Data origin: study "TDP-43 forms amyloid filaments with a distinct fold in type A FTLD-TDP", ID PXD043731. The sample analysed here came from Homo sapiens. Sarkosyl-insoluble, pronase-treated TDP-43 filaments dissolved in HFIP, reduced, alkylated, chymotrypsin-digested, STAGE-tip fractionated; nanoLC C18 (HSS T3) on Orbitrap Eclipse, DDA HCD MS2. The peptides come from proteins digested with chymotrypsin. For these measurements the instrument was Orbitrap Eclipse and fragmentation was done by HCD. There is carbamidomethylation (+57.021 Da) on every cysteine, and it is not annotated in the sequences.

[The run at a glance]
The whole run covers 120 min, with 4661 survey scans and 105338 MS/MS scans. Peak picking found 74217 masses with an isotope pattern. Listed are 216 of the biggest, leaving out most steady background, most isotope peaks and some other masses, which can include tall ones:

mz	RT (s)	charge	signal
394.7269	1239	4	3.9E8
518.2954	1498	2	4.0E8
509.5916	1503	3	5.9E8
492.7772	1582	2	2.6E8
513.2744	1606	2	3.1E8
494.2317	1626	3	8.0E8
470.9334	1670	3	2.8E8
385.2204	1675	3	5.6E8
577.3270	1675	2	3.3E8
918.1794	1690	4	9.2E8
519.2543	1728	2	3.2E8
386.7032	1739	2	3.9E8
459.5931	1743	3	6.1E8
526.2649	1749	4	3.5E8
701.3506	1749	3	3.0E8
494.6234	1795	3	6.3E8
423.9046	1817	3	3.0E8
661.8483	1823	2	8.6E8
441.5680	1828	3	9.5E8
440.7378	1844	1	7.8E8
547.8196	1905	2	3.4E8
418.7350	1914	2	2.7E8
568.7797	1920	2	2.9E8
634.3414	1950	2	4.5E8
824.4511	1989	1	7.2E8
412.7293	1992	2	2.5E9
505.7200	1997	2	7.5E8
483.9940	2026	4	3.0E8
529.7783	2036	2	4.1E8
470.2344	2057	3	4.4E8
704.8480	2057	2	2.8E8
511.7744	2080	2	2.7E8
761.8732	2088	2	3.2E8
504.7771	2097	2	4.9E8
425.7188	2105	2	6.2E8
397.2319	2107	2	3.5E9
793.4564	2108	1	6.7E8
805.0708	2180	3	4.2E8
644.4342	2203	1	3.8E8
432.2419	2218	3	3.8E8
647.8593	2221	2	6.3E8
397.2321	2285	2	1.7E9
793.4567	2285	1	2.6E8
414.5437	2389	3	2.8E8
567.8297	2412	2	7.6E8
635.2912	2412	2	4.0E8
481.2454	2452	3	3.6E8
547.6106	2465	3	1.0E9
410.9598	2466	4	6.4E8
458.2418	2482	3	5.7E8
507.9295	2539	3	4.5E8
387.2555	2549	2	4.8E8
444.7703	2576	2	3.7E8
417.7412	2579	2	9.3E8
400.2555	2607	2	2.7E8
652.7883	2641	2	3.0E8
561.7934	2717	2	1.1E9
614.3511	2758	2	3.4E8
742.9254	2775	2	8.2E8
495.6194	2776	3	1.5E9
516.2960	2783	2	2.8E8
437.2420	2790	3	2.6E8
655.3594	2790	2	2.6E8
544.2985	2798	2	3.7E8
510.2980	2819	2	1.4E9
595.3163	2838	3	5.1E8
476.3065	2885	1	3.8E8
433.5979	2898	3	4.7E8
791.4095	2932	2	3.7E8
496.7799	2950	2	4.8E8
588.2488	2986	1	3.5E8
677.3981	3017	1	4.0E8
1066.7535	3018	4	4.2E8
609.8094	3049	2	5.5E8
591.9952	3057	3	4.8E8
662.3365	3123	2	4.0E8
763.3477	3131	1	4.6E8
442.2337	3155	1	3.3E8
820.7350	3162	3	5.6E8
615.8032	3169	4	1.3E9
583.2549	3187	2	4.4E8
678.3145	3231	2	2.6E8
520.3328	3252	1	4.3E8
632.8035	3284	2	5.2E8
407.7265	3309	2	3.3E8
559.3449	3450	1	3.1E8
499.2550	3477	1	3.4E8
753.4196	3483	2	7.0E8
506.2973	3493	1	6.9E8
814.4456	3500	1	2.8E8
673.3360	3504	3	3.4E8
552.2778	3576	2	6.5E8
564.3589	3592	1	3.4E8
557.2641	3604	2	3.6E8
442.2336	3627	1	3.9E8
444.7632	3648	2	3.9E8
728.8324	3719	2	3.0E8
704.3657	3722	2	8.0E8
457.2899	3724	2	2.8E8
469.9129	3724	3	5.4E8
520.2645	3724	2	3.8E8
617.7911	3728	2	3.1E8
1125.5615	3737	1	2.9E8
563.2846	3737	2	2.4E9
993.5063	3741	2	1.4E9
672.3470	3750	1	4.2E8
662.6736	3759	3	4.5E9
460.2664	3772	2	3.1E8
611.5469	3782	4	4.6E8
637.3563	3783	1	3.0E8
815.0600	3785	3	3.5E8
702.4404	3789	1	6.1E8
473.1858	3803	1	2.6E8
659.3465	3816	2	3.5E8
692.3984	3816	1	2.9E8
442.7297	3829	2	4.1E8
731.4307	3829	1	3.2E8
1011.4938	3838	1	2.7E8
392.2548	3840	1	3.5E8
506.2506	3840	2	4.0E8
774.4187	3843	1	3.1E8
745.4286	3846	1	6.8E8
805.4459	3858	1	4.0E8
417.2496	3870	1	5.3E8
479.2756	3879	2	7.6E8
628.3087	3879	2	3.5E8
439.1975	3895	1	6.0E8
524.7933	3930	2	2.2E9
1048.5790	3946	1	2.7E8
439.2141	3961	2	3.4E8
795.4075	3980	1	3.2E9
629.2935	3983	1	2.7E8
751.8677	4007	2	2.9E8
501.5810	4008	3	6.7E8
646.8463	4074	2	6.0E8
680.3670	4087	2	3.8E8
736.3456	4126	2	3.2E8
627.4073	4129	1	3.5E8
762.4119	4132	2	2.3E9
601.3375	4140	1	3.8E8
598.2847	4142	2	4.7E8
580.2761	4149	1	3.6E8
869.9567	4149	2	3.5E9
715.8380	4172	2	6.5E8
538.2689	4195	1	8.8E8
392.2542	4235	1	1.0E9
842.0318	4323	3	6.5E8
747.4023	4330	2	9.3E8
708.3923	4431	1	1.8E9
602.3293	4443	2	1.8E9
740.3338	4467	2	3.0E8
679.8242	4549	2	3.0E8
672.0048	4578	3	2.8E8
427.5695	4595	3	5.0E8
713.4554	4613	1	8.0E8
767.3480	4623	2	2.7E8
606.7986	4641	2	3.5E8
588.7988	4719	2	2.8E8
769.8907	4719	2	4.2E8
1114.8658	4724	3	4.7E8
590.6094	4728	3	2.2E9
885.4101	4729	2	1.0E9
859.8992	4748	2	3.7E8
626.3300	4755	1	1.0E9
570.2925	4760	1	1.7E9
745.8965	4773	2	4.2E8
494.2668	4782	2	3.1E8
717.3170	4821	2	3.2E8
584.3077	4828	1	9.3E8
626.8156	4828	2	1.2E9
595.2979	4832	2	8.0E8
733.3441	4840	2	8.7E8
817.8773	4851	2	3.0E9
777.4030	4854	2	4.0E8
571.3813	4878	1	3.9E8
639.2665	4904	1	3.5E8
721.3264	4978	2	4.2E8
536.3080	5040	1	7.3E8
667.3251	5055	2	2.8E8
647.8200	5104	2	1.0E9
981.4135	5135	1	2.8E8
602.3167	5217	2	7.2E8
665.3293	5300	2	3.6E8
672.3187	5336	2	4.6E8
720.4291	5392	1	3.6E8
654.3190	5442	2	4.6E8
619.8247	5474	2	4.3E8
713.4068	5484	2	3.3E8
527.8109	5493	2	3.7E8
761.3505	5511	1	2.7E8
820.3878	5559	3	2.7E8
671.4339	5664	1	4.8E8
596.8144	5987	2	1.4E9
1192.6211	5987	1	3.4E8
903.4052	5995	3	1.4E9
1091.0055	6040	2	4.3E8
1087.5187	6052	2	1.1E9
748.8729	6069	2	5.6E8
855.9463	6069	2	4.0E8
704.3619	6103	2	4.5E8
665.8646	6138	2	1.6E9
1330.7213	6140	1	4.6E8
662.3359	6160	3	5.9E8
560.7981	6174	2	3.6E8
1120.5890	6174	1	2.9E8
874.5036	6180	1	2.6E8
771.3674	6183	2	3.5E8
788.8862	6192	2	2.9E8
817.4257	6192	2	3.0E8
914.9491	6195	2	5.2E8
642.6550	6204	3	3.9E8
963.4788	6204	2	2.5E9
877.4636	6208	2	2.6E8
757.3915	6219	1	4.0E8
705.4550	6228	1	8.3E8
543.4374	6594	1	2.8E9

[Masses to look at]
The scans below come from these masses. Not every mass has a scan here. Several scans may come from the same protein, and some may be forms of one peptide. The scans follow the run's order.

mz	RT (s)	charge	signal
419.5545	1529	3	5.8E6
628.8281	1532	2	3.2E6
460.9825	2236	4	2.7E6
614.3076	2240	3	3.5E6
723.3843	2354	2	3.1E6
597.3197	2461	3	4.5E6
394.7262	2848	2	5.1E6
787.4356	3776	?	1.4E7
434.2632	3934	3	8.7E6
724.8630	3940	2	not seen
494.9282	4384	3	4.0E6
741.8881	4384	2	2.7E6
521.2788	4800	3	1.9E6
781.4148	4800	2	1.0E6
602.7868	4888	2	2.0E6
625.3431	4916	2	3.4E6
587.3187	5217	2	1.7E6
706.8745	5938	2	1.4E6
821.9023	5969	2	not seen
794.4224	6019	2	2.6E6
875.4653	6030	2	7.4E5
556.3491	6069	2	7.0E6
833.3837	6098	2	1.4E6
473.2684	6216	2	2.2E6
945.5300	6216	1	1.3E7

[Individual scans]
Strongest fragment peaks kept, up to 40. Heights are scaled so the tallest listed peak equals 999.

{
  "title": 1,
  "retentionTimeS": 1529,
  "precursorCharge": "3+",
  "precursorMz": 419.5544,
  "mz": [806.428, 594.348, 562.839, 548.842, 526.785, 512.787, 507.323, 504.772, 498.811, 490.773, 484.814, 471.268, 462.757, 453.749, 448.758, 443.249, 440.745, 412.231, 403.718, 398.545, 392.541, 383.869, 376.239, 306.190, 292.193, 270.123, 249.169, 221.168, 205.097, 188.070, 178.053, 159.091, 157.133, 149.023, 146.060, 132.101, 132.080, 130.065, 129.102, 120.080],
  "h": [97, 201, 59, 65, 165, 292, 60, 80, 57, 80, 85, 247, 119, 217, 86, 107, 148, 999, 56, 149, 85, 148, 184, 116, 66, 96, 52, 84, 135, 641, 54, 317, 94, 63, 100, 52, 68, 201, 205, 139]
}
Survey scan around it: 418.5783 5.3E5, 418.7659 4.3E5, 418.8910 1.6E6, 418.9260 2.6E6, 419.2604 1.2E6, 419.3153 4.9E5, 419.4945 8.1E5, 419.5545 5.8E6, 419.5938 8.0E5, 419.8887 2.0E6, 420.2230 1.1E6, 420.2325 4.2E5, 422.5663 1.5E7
Best hit: AIRRNPDTQW, 0.99
Source protein: Large ribosomal subunit protein eL15 (RPL15, P61313)
Annotation: a2+ = 157.133 | imm W = 159.091 | y1+ = 205.097 | b4++ = 249.169 | b5++ = 306.190 | b7-NH3++ = 403.718 | b7++ = 412.231 | b8-H2O++ = 453.749 | b8++ = 462.757 | b9++ = 526.785 | b5-NH3+ = 594.348 | b7-NH3+ = 806.428

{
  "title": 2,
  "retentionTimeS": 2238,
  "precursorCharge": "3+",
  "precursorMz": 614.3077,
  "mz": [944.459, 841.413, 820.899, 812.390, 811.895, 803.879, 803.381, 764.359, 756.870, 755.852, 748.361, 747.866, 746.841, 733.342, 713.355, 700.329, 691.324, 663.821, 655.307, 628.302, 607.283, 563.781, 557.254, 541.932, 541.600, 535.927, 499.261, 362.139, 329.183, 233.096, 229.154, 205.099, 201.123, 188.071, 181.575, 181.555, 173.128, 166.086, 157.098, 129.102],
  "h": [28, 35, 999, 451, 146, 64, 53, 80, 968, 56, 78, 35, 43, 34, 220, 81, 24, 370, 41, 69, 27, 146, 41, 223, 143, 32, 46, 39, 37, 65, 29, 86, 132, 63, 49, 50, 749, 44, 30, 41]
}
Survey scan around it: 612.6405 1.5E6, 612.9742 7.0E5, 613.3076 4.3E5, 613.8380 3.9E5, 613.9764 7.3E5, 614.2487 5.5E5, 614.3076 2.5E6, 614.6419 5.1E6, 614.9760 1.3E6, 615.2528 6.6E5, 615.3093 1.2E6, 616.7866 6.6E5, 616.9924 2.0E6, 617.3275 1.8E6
Best hit: SLQSVAEERAGRHCGAL, 0.99
Source protein: Large ribosomal subunit protein eL15 (RPL15, P61313)
Annotation: a2+ = 173.128 | b2+ = 201.123 | b3+ = 329.183 | y9++ = 499.261 | y5+ = 557.254 | y10++ = 563.781 | y11++ = 628.302 | y12-NH3++ = 655.307 | y12++ = 663.821 | y6+ = 713.355 | y14-H2O++ = 747.866 | y14-NH3++ = 748.361 | y14++ = 756.870 | y15-H2O++ = 811.895 | y15-NH3++ = 812.390 | y15++ = 820.899 | y8+ = 841.413

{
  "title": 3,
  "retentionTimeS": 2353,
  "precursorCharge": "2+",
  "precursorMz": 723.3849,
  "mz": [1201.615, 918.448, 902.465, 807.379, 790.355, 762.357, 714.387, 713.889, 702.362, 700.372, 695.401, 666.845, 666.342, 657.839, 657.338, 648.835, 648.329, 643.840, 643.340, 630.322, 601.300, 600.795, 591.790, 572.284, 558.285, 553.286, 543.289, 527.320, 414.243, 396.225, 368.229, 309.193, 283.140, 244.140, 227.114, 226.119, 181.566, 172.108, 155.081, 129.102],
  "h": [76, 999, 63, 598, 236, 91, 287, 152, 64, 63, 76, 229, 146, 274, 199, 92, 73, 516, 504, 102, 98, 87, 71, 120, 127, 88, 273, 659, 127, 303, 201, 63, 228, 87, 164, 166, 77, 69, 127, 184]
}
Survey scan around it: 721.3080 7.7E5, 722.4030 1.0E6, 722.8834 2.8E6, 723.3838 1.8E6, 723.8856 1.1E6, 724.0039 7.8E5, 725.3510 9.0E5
Best hit: SRVAESCKPGAGLL selected as M+1, 0.99
Source protein: Probable bifunctional dTTP/UTP pyrophosphatase/methyltransferase protein (ASMTL, O95671)
Annotation: internal PG = 155.081 | internal PGA = 226.119 | b2-NH3+ = 227.114 | b2+ = 244.140 | internal PGAG = 283.140 | internal PGAGL = 396.225 | b4+ = 414.243 | y6+ = 527.320 | b5+ = 543.289 | b11++ = 572.284 | b12-H2O++ = 591.790 | b12++ = 600.795 | b12++ isotope = 601.300 | b6+ = 630.322 | b13-H2O++ = 648.329 | b13-H2O++ isotope = 648.835 | b13++ = 657.338 | b13++ isotope = 657.839 | a7+ = 762.357 | b7+ = 790.355 | b8+ = 918.448 | y12+ = 1201.615

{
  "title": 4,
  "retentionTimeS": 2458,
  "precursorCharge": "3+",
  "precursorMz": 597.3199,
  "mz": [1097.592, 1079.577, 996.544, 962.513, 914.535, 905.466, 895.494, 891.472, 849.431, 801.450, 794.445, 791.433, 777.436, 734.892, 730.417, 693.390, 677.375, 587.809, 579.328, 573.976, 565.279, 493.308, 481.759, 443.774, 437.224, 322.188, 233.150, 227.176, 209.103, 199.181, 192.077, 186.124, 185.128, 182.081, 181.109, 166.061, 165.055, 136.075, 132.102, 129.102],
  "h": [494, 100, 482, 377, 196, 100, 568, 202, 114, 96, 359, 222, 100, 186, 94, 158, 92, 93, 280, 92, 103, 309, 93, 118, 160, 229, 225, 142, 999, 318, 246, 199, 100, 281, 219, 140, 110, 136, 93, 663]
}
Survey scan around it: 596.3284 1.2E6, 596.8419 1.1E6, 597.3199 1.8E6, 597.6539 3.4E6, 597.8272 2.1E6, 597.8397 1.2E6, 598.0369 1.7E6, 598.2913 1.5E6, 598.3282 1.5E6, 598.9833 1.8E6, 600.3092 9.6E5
Best hit: AHIDAGKTTTTERILY, 0.99
Source protein: Ribosome-releasing factor 2, mitochondrial (GFM2, Q969S9)
Annotation: imm Y = 136.075 | a2+ = 181.109 | y1+ = 182.081 | internal GK = 186.124 | internal IL-CO = 199.181 | b2+ = 209.103 | internal IL = 227.176 | b3+ = 322.188 | b6+ = 565.279 | y12++ = 677.375 | y5+ = 693.390 | y13++ = 734.892 | y14++ = 791.433 | y6+ = 794.445 | y7+ = 895.494 | y8+ = 996.544 | y9-H2O+ = 1079.577 | y9+ = 1097.592

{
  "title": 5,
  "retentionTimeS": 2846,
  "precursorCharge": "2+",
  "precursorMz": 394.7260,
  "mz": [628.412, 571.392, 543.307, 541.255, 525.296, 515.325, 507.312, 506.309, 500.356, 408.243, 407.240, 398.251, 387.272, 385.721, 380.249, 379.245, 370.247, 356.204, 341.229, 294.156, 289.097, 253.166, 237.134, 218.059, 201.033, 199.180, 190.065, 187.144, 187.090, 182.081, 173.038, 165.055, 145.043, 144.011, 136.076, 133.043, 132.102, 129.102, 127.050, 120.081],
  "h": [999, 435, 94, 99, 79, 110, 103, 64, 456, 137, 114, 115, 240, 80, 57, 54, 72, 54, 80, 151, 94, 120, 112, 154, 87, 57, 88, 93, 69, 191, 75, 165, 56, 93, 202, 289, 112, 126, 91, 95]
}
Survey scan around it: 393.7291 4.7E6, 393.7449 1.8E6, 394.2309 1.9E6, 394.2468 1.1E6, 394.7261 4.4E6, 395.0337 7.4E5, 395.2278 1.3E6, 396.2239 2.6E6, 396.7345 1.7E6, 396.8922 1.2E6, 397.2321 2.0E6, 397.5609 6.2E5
Best hit: CGALRVL, 0.80 or GCAIIVR, 0.10 or CGALLRV, 0.05
Source protein: Large ribosomal subunit protein eL15 (RPL15, P61313), if the peptide is right
Annotation (best match): y1+ = 132.102 | a1+ = 133.043 | a2+ = 190.065 | b2+ = 218.059 | b3+ = 289.097 | internal ALR = 341.229 | y3-NH3+ = 370.247 | precursor-H2O++ = 385.721 | y3+ = 387.272 | internal GALR = 398.251 | y4+ = 500.356 | b5-NH3+ = 541.255 | y5+ = 571.392 | y6+ = 628.412

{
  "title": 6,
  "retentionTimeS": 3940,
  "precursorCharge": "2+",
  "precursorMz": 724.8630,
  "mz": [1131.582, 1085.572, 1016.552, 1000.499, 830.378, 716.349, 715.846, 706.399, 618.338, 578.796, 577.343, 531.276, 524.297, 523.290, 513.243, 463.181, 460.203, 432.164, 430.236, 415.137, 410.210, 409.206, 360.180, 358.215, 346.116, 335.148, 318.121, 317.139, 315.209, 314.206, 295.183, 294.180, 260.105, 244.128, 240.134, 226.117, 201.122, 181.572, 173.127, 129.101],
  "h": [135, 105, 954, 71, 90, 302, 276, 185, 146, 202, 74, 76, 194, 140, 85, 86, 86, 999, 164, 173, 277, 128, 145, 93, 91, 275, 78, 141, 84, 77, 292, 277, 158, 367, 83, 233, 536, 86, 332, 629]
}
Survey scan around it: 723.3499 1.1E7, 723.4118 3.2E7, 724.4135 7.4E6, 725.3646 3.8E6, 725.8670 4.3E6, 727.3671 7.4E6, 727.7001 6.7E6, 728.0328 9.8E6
Best hit: no reliable match

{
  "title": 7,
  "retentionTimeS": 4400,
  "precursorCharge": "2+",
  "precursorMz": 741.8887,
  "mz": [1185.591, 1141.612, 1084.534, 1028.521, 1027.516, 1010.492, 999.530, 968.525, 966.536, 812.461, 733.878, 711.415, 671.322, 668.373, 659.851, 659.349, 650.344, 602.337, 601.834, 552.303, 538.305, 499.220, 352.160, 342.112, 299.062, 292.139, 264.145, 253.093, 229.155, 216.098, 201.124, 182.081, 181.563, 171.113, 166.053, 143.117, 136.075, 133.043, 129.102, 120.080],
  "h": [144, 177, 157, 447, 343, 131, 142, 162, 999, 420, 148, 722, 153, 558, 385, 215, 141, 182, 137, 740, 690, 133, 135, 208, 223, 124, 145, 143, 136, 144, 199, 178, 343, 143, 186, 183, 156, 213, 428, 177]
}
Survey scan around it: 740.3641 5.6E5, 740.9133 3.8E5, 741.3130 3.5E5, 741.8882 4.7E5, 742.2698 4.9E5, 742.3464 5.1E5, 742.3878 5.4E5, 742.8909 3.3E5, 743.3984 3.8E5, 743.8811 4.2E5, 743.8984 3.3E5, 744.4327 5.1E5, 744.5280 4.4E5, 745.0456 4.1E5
Best hit: RVNLIDTPGHVDF, 0.99
Source protein: Ribosome-releasing factor 2, mitochondrial (GFM2, Q969S9)
Annotation: imm F = 120.080 | internal PGH = 292.139 | internal HVD = 352.160 | b10++ = 552.303 | b11++ = 601.834 | b11++ isotope = 602.337 | b12-H2O++ = 650.344 | b12++ = 659.349 | b6+ = 711.415 | b7+ = 812.461 | b9+ = 966.536

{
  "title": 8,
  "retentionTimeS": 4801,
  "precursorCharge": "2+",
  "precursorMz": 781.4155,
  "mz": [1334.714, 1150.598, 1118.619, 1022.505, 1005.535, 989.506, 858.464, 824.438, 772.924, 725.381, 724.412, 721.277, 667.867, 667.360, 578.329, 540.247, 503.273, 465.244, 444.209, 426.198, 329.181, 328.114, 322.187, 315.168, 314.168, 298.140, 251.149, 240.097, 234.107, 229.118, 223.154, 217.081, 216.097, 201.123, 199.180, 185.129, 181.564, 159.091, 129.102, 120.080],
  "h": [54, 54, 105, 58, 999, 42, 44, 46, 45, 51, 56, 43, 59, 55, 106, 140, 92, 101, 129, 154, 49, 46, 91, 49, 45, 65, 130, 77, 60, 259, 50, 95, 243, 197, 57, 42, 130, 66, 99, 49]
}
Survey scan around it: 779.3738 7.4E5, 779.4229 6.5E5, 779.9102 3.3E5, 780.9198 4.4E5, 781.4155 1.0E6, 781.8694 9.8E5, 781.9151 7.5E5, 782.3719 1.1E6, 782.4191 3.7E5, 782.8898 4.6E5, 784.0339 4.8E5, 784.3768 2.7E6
Best hit: DLSQIPTKELDRF, 0.90
Source protein: 2'-5'-oligoadenylate synthase 3 (OAS3, Q9Y6K5)
Annotation: imm F = 120.080 | a2+ = 201.123 | internal SQ = 216.097 | b2+ = 229.118 | b3-H2O+ = 298.140 | y2+ = 322.187 | internal LSQ = 329.181 | b4-H2O+ = 426.198 | b4+ = 444.209 | y8++ = 503.273 | y11++ = 667.360 | y11++ isotope = 667.867 | y8+ = 1005.535 | y9+ = 1118.619

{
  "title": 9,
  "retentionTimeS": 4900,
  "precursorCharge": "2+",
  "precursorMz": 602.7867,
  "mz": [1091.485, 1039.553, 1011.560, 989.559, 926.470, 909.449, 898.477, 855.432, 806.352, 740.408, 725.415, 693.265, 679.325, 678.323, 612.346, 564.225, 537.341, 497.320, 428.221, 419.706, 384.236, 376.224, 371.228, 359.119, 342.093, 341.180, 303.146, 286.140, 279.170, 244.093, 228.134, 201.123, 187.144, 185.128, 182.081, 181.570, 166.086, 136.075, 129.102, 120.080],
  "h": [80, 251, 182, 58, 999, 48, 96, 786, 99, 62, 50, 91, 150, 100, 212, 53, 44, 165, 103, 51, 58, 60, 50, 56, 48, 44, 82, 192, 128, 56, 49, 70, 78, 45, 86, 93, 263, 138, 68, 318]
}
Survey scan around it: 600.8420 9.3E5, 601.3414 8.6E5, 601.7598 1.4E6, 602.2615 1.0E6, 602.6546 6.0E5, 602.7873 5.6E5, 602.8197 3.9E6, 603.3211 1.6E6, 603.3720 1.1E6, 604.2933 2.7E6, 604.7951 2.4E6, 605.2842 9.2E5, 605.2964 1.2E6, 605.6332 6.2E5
Best hit: LGDLLETCHF, 0.99
Source protein: Eukaryotic translation initiation factor 3 subunit K (EIF3K, Q9UBQ5)
Annotation: imm F = 120.080 | y1+ = 166.086 | b3+ = 286.140 | y2+ = 303.146 | y4+ = 564.225 | y5+ = 693.265 | y6+ = 806.352 | y9+ = 1091.485

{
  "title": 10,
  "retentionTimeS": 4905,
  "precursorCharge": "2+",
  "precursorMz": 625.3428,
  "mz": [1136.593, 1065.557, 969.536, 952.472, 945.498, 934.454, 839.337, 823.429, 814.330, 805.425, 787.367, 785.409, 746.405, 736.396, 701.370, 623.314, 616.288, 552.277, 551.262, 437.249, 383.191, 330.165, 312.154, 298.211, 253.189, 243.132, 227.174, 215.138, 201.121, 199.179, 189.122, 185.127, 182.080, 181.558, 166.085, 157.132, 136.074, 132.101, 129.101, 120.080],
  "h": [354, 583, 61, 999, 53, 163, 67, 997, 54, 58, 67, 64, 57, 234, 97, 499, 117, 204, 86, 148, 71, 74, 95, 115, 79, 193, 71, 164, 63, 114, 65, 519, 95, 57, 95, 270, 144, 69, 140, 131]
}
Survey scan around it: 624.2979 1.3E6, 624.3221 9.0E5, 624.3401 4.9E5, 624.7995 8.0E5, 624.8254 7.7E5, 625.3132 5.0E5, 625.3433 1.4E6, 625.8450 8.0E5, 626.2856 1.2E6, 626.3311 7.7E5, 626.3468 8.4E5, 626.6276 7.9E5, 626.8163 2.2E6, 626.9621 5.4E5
Best hit: IAIESLADRVY, 0.99
Source protein: Tyrosine-protein kinase Mer (MERTK, Q12866) (or a close relative)
Annotation: imm Y = 136.074 | a2+ = 157.132 | y1+ = 182.080 | b2+ = 185.127 | internal SL = 201.121 | internal IE-CO = 215.138 | internal IE = 243.132 | b3+ = 298.211 | internal IES-H2O = 312.154 | internal IES = 330.165 | y3+ = 437.249 | y4+ = 552.277 | y5+ = 623.314 | y6+ = 736.396 | y7-H2O+ = 805.425 | y7+ = 823.429 | y8-H2O+ = 934.454 | y8+ = 952.472 | b9+ = 969.536 | y9+ = 1065.557 | y10+ = 1136.593

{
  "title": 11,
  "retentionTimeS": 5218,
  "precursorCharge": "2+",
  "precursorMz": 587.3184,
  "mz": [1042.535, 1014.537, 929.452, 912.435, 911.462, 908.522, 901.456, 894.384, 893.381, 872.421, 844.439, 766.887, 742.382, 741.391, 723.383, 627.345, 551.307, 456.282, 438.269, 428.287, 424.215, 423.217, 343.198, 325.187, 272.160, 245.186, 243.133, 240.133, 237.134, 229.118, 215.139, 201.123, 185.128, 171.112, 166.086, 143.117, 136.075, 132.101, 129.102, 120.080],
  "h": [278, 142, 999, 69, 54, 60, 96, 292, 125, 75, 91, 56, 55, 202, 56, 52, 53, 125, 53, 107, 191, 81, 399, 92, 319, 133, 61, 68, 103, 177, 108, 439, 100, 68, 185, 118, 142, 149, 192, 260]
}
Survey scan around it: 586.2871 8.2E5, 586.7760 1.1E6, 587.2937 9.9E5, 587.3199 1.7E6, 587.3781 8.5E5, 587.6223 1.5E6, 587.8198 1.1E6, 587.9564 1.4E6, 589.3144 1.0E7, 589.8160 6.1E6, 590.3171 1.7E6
Best hit: ELRVENMGLL, 0.99
Source protein: Trafficking protein particle complex subunit 9 (TRAPPC9, Q96Q05)
Annotation: y1+ = 132.101 | a2+ = 215.139 | b2+ = 243.133 | y2+ = 245.186 | b5+ = 627.345 | b6-H2O+ = 723.383 | b6+ = 741.391 | a7+ = 844.439 | b7+ = 872.421 | a8+ = 901.456 | b8-NH3+ = 912.435 | b8+ = 929.452 | a9+ = 1014.537 | b9+ = 1042.535

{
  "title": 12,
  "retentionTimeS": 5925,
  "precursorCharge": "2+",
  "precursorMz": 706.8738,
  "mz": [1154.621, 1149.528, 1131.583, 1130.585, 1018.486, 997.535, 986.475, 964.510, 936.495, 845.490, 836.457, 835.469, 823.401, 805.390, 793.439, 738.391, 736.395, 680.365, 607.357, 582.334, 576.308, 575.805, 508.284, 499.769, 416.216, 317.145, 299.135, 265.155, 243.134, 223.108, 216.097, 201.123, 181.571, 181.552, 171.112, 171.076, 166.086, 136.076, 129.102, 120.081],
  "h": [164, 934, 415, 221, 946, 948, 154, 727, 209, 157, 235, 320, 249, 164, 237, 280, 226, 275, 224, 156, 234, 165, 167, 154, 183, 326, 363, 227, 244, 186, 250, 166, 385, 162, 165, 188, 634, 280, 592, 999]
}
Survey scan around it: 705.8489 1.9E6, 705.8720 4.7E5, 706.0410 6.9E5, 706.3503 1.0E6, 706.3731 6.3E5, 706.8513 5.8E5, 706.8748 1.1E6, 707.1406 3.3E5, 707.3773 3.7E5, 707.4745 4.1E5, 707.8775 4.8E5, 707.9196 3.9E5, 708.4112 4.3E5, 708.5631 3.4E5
Best hit: SLGLHVEVEPSVF, 0.99
Source protein: Trafficking protein particle complex subunit 9 (TRAPPC9, Q96Q05)
Annotation: imm F = 120.081 | y1+ = 166.086 | b2+ = 201.123 | y2+ = 265.155 | b5+ = 508.284 | b6+ = 607.357 | b7+ = 736.395 | b8+ = 835.469 | b9+ = 964.510 | b11-H2O+ = 1130.585

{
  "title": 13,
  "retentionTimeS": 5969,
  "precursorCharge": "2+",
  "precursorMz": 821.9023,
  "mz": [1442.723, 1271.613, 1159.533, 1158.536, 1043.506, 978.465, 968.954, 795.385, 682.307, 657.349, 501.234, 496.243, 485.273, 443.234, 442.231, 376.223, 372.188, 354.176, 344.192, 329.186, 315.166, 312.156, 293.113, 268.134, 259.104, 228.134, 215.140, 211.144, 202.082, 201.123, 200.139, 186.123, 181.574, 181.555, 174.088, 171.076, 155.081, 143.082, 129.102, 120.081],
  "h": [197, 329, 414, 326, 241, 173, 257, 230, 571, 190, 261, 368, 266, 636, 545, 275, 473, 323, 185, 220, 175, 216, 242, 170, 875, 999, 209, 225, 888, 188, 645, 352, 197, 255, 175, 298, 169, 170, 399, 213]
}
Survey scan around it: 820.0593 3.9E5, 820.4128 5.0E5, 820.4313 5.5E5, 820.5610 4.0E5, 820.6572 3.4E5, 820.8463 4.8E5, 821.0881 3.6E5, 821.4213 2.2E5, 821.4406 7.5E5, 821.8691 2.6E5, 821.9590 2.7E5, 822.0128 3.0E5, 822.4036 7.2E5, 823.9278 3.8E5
Best hit: NSGLLDTFIGEGKEY, 0.99
Source protein: UTP--glucose-1-phosphate uridylyltransferase (UGP2, Q16851)
Annotation: imm F = 120.081 | a2+ = 174.088 | internal GK = 186.123 | b2+ = 202.082 | b3+ = 259.104 | y2-H2O+ = 293.113 | internal EGK = 315.166 | a4+ = 344.192 | b4-H2O+ = 354.176 | b4+ = 372.188 | b5+ = 485.273 | y4+ = 496.243 | y6+ = 682.307 | y7+ = 795.385 | y9+ = 1043.506 | y10+ = 1158.536 | y10+ isotope = 1159.533 | y11+ = 1271.613

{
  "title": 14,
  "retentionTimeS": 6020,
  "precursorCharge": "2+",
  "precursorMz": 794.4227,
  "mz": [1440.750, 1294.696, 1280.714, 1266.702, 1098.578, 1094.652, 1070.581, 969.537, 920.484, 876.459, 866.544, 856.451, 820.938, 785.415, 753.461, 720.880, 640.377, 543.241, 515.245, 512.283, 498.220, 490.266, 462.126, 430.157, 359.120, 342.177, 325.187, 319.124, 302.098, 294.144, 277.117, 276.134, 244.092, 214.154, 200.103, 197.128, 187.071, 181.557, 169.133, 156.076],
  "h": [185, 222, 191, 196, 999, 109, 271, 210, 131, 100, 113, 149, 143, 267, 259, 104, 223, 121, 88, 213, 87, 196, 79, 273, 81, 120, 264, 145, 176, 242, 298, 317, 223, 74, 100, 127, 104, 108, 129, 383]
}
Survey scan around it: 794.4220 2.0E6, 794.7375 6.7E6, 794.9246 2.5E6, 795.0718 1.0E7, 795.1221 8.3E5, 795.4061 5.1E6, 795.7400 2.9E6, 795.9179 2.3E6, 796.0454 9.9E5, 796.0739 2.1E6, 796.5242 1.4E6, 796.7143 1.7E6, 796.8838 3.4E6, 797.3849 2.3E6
Best hit: ERLTVADALEPVQF, 0.90
Source protein: cAMP-dependent protein kinase type I-beta regulatory subunit (PRKAR1B, P31321) (or a close relative)
Annotation: y2-H2O+ = 276.134 | y2-NH3+ = 277.117 | y2+ = 294.144 | internal PVQ = 325.187 | y4+ = 490.266 | b7+ = 785.415 | b8+ = 856.451 | b9+ = 969.537 | a10+ = 1070.581 | b10+ = 1098.578 | a12+ = 1266.702 | b12+ = 1294.696

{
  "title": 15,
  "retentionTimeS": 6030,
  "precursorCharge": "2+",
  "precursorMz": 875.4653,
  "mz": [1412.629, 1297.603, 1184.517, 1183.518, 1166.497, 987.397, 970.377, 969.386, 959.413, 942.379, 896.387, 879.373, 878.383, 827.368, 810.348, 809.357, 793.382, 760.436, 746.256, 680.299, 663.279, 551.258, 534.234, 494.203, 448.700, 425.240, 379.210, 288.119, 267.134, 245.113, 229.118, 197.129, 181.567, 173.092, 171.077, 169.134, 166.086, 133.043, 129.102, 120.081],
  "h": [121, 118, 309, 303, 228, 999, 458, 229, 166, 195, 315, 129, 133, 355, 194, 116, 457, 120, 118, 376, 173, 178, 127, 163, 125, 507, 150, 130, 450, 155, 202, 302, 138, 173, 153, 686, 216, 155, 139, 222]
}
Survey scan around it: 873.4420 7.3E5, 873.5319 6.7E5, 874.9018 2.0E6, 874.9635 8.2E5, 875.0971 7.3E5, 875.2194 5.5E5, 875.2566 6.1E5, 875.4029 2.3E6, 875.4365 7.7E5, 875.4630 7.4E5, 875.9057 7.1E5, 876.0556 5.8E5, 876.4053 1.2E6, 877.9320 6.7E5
Best hit: ADQHVEIPSLTAGNIAL selected as M+1, 0.55
Source protein: Ribosome-releasing factor 2, mitochondrial (GFM2, Q969S9), if the peptide is right
Annotation: b5-NH3+ = 534.234 | b5+ = 551.258 | b6-NH3+ = 663.279 | b6+ = 680.299 | b7+ = 793.382

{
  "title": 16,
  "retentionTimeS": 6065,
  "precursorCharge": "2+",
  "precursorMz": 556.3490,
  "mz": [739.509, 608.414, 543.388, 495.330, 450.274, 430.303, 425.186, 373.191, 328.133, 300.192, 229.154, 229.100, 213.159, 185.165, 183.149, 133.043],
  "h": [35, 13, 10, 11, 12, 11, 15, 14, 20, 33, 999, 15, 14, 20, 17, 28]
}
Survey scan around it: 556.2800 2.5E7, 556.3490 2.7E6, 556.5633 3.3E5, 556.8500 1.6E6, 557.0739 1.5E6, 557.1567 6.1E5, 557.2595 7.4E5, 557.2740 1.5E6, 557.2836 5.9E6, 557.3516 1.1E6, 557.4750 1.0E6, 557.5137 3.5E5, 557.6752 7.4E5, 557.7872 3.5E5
Best hit: VLCPVIGKLL, 0.90
Source protein: Probable bifunctional dTTP/UTP pyrophosphatase/methyltransferase protein (ASMTL, O95671)
Annotation: imm C(cam) = 133.043 | a2+ = 185.165 | b2+ = 213.159 | b3+ = 373.191 | y4+ = 430.303 | y8++ = 450.274 | y5+ = 543.388 | y7+ = 739.509

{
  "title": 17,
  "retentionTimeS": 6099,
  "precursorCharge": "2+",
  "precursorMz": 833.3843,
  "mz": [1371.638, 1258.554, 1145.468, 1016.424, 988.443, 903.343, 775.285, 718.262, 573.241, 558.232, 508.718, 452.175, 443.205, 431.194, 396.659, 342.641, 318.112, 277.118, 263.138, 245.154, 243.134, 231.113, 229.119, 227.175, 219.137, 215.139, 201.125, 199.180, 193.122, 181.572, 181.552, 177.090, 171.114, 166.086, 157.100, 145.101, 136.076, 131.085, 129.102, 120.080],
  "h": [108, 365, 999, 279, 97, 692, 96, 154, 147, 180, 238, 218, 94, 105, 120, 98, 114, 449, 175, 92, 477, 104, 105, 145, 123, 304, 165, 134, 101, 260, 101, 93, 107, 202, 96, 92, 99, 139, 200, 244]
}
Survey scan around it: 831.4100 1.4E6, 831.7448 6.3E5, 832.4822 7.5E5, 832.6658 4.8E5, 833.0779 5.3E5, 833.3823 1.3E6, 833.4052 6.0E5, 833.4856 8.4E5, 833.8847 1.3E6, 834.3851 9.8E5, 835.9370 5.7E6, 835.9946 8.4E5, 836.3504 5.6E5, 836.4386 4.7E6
Best hit: HYAADCGQLEILEF, 0.99
Source protein: Myotrophin (MTPN, P58546)
Annotation: imm F = 120.080 | imm Y = 136.076 | y1+ = 166.086 | internal IL-CO = 199.180 | internal LE-CO = 215.139 | internal IL = 227.175 | internal LE = 243.134 | y2-H2O+ = 277.118 | b4+ = 443.205 | b8++ = 452.175 | b9++ = 508.718 | b5+ = 558.232 | b10++ = 573.241 | b6+ = 718.262 | b7+ = 775.285 | b8+ = 903.343 | b9+ = 1016.424 | b10+ = 1145.468 | b11+ = 1258.554 | b12+ = 1371.638

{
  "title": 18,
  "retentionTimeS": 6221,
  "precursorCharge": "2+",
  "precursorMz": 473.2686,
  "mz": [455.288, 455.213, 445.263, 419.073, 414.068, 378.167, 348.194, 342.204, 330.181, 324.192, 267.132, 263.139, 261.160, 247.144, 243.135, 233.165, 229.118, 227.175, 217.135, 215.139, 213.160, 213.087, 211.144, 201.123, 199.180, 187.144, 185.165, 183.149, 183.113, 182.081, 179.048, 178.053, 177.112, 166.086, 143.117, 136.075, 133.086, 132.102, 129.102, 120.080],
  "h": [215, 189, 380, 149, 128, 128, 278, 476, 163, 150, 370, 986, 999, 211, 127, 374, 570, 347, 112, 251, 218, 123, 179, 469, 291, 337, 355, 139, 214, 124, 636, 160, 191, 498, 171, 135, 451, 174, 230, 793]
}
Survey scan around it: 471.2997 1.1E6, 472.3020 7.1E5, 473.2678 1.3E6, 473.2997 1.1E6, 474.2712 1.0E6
Best hit: EVILIDPF, 0.95
Source protein: Large ribosomal subunit protein eL15 (RPL15, P61313)
Annotation: imm F = 120.080 | y1+ = 166.086 | a2+ = 201.123 | b2+ = 229.118 | y2+ = 263.139 | b3-H2O+ = 324.192 | b3+ = 342.204 | y3+ = 378.167 | b4+ = 455.288

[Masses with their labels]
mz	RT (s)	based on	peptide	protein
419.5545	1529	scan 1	AIRRNPDTQW	RPL15
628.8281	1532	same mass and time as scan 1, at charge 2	AIRRNPDTQW	RPL15
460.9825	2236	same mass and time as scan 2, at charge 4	SLQSVAEERAGRHCGAL	RPL15
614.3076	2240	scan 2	SLQSVAEERAGRHCGAL	RPL15
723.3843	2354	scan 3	SRVAESCKPGAGLL selected as M+1	ASMTL
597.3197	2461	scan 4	AHIDAGKTTTTERILY	GFM2
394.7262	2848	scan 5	CGALRVL (uncertain)	RPL15, if the peptide is right
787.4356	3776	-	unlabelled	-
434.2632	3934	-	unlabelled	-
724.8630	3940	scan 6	unlabelled	-
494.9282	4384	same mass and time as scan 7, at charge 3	RVNLIDTPGHVDF	GFM2
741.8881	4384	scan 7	RVNLIDTPGHVDF	GFM2
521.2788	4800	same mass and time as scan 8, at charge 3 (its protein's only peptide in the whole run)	DLSQIPTKELDRF	OAS3 (rests on one peptide)
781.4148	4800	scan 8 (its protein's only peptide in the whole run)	DLSQIPTKELDRF	OAS3 (rests on one peptide)
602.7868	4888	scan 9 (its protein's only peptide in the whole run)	LGDLLETCHF	EIF3K (rests on one peptide)
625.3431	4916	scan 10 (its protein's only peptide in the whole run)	IAIESLADRVY	MERTK (or a close relative) (rests on one peptide)
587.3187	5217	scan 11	ELRVENMGLL	TRAPPC9
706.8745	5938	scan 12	SLGLHVEVEPSVF	TRAPPC9
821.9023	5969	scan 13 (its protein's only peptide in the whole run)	NSGLLDTFIGEGKEY	UGP2 (rests on one peptide)
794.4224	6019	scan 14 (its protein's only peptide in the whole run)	ERLTVADALEPVQF	PRKAR1B (or a close relative) (rests on one peptide)
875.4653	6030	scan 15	ADQHVEIPSLTAGNIAL selected as M+1 (uncertain)	GFM2, if the peptide is right
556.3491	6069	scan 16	VLCPVIGKLL	ASMTL
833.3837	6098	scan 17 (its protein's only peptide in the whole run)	HYAADCGQLEILEF	MTPN (rests on one peptide)
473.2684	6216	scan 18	EVILIDPF	RPL15
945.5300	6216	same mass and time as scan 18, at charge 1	EVILIDPF	RPL15

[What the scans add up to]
- Scans 1, 2 and 18: 3 peptides of Large ribosomal subunit protein eL15 (RPL15, P61313). These scans cover residues 97-113, 131-138 and 141-150 of its 204 residues. Scan 5 may belong here too.
- Scans 3 and 16: 2 peptides of Probable bifunctional dTTP/UTP pyrophosphatase/methyltransferase protein (ASMTL, O95671). These scans cover residues 2-11 and 540-553 of its 621 residues.
- Scans 4 and 7: 2 peptides of Ribosome-releasing factor 2, mitochondrial (GFM2, Q969S9). These scans cover residues 77-92 and 136-148 of its 779 residues. Scan 15 may belong here too.
- Scans 11 and 12: 2 peptides of Trafficking protein particle complex subunit 9 (TRAPPC9, Q96Q05). These scans cover residues 612-621 and 877-889 of its 1148 residues.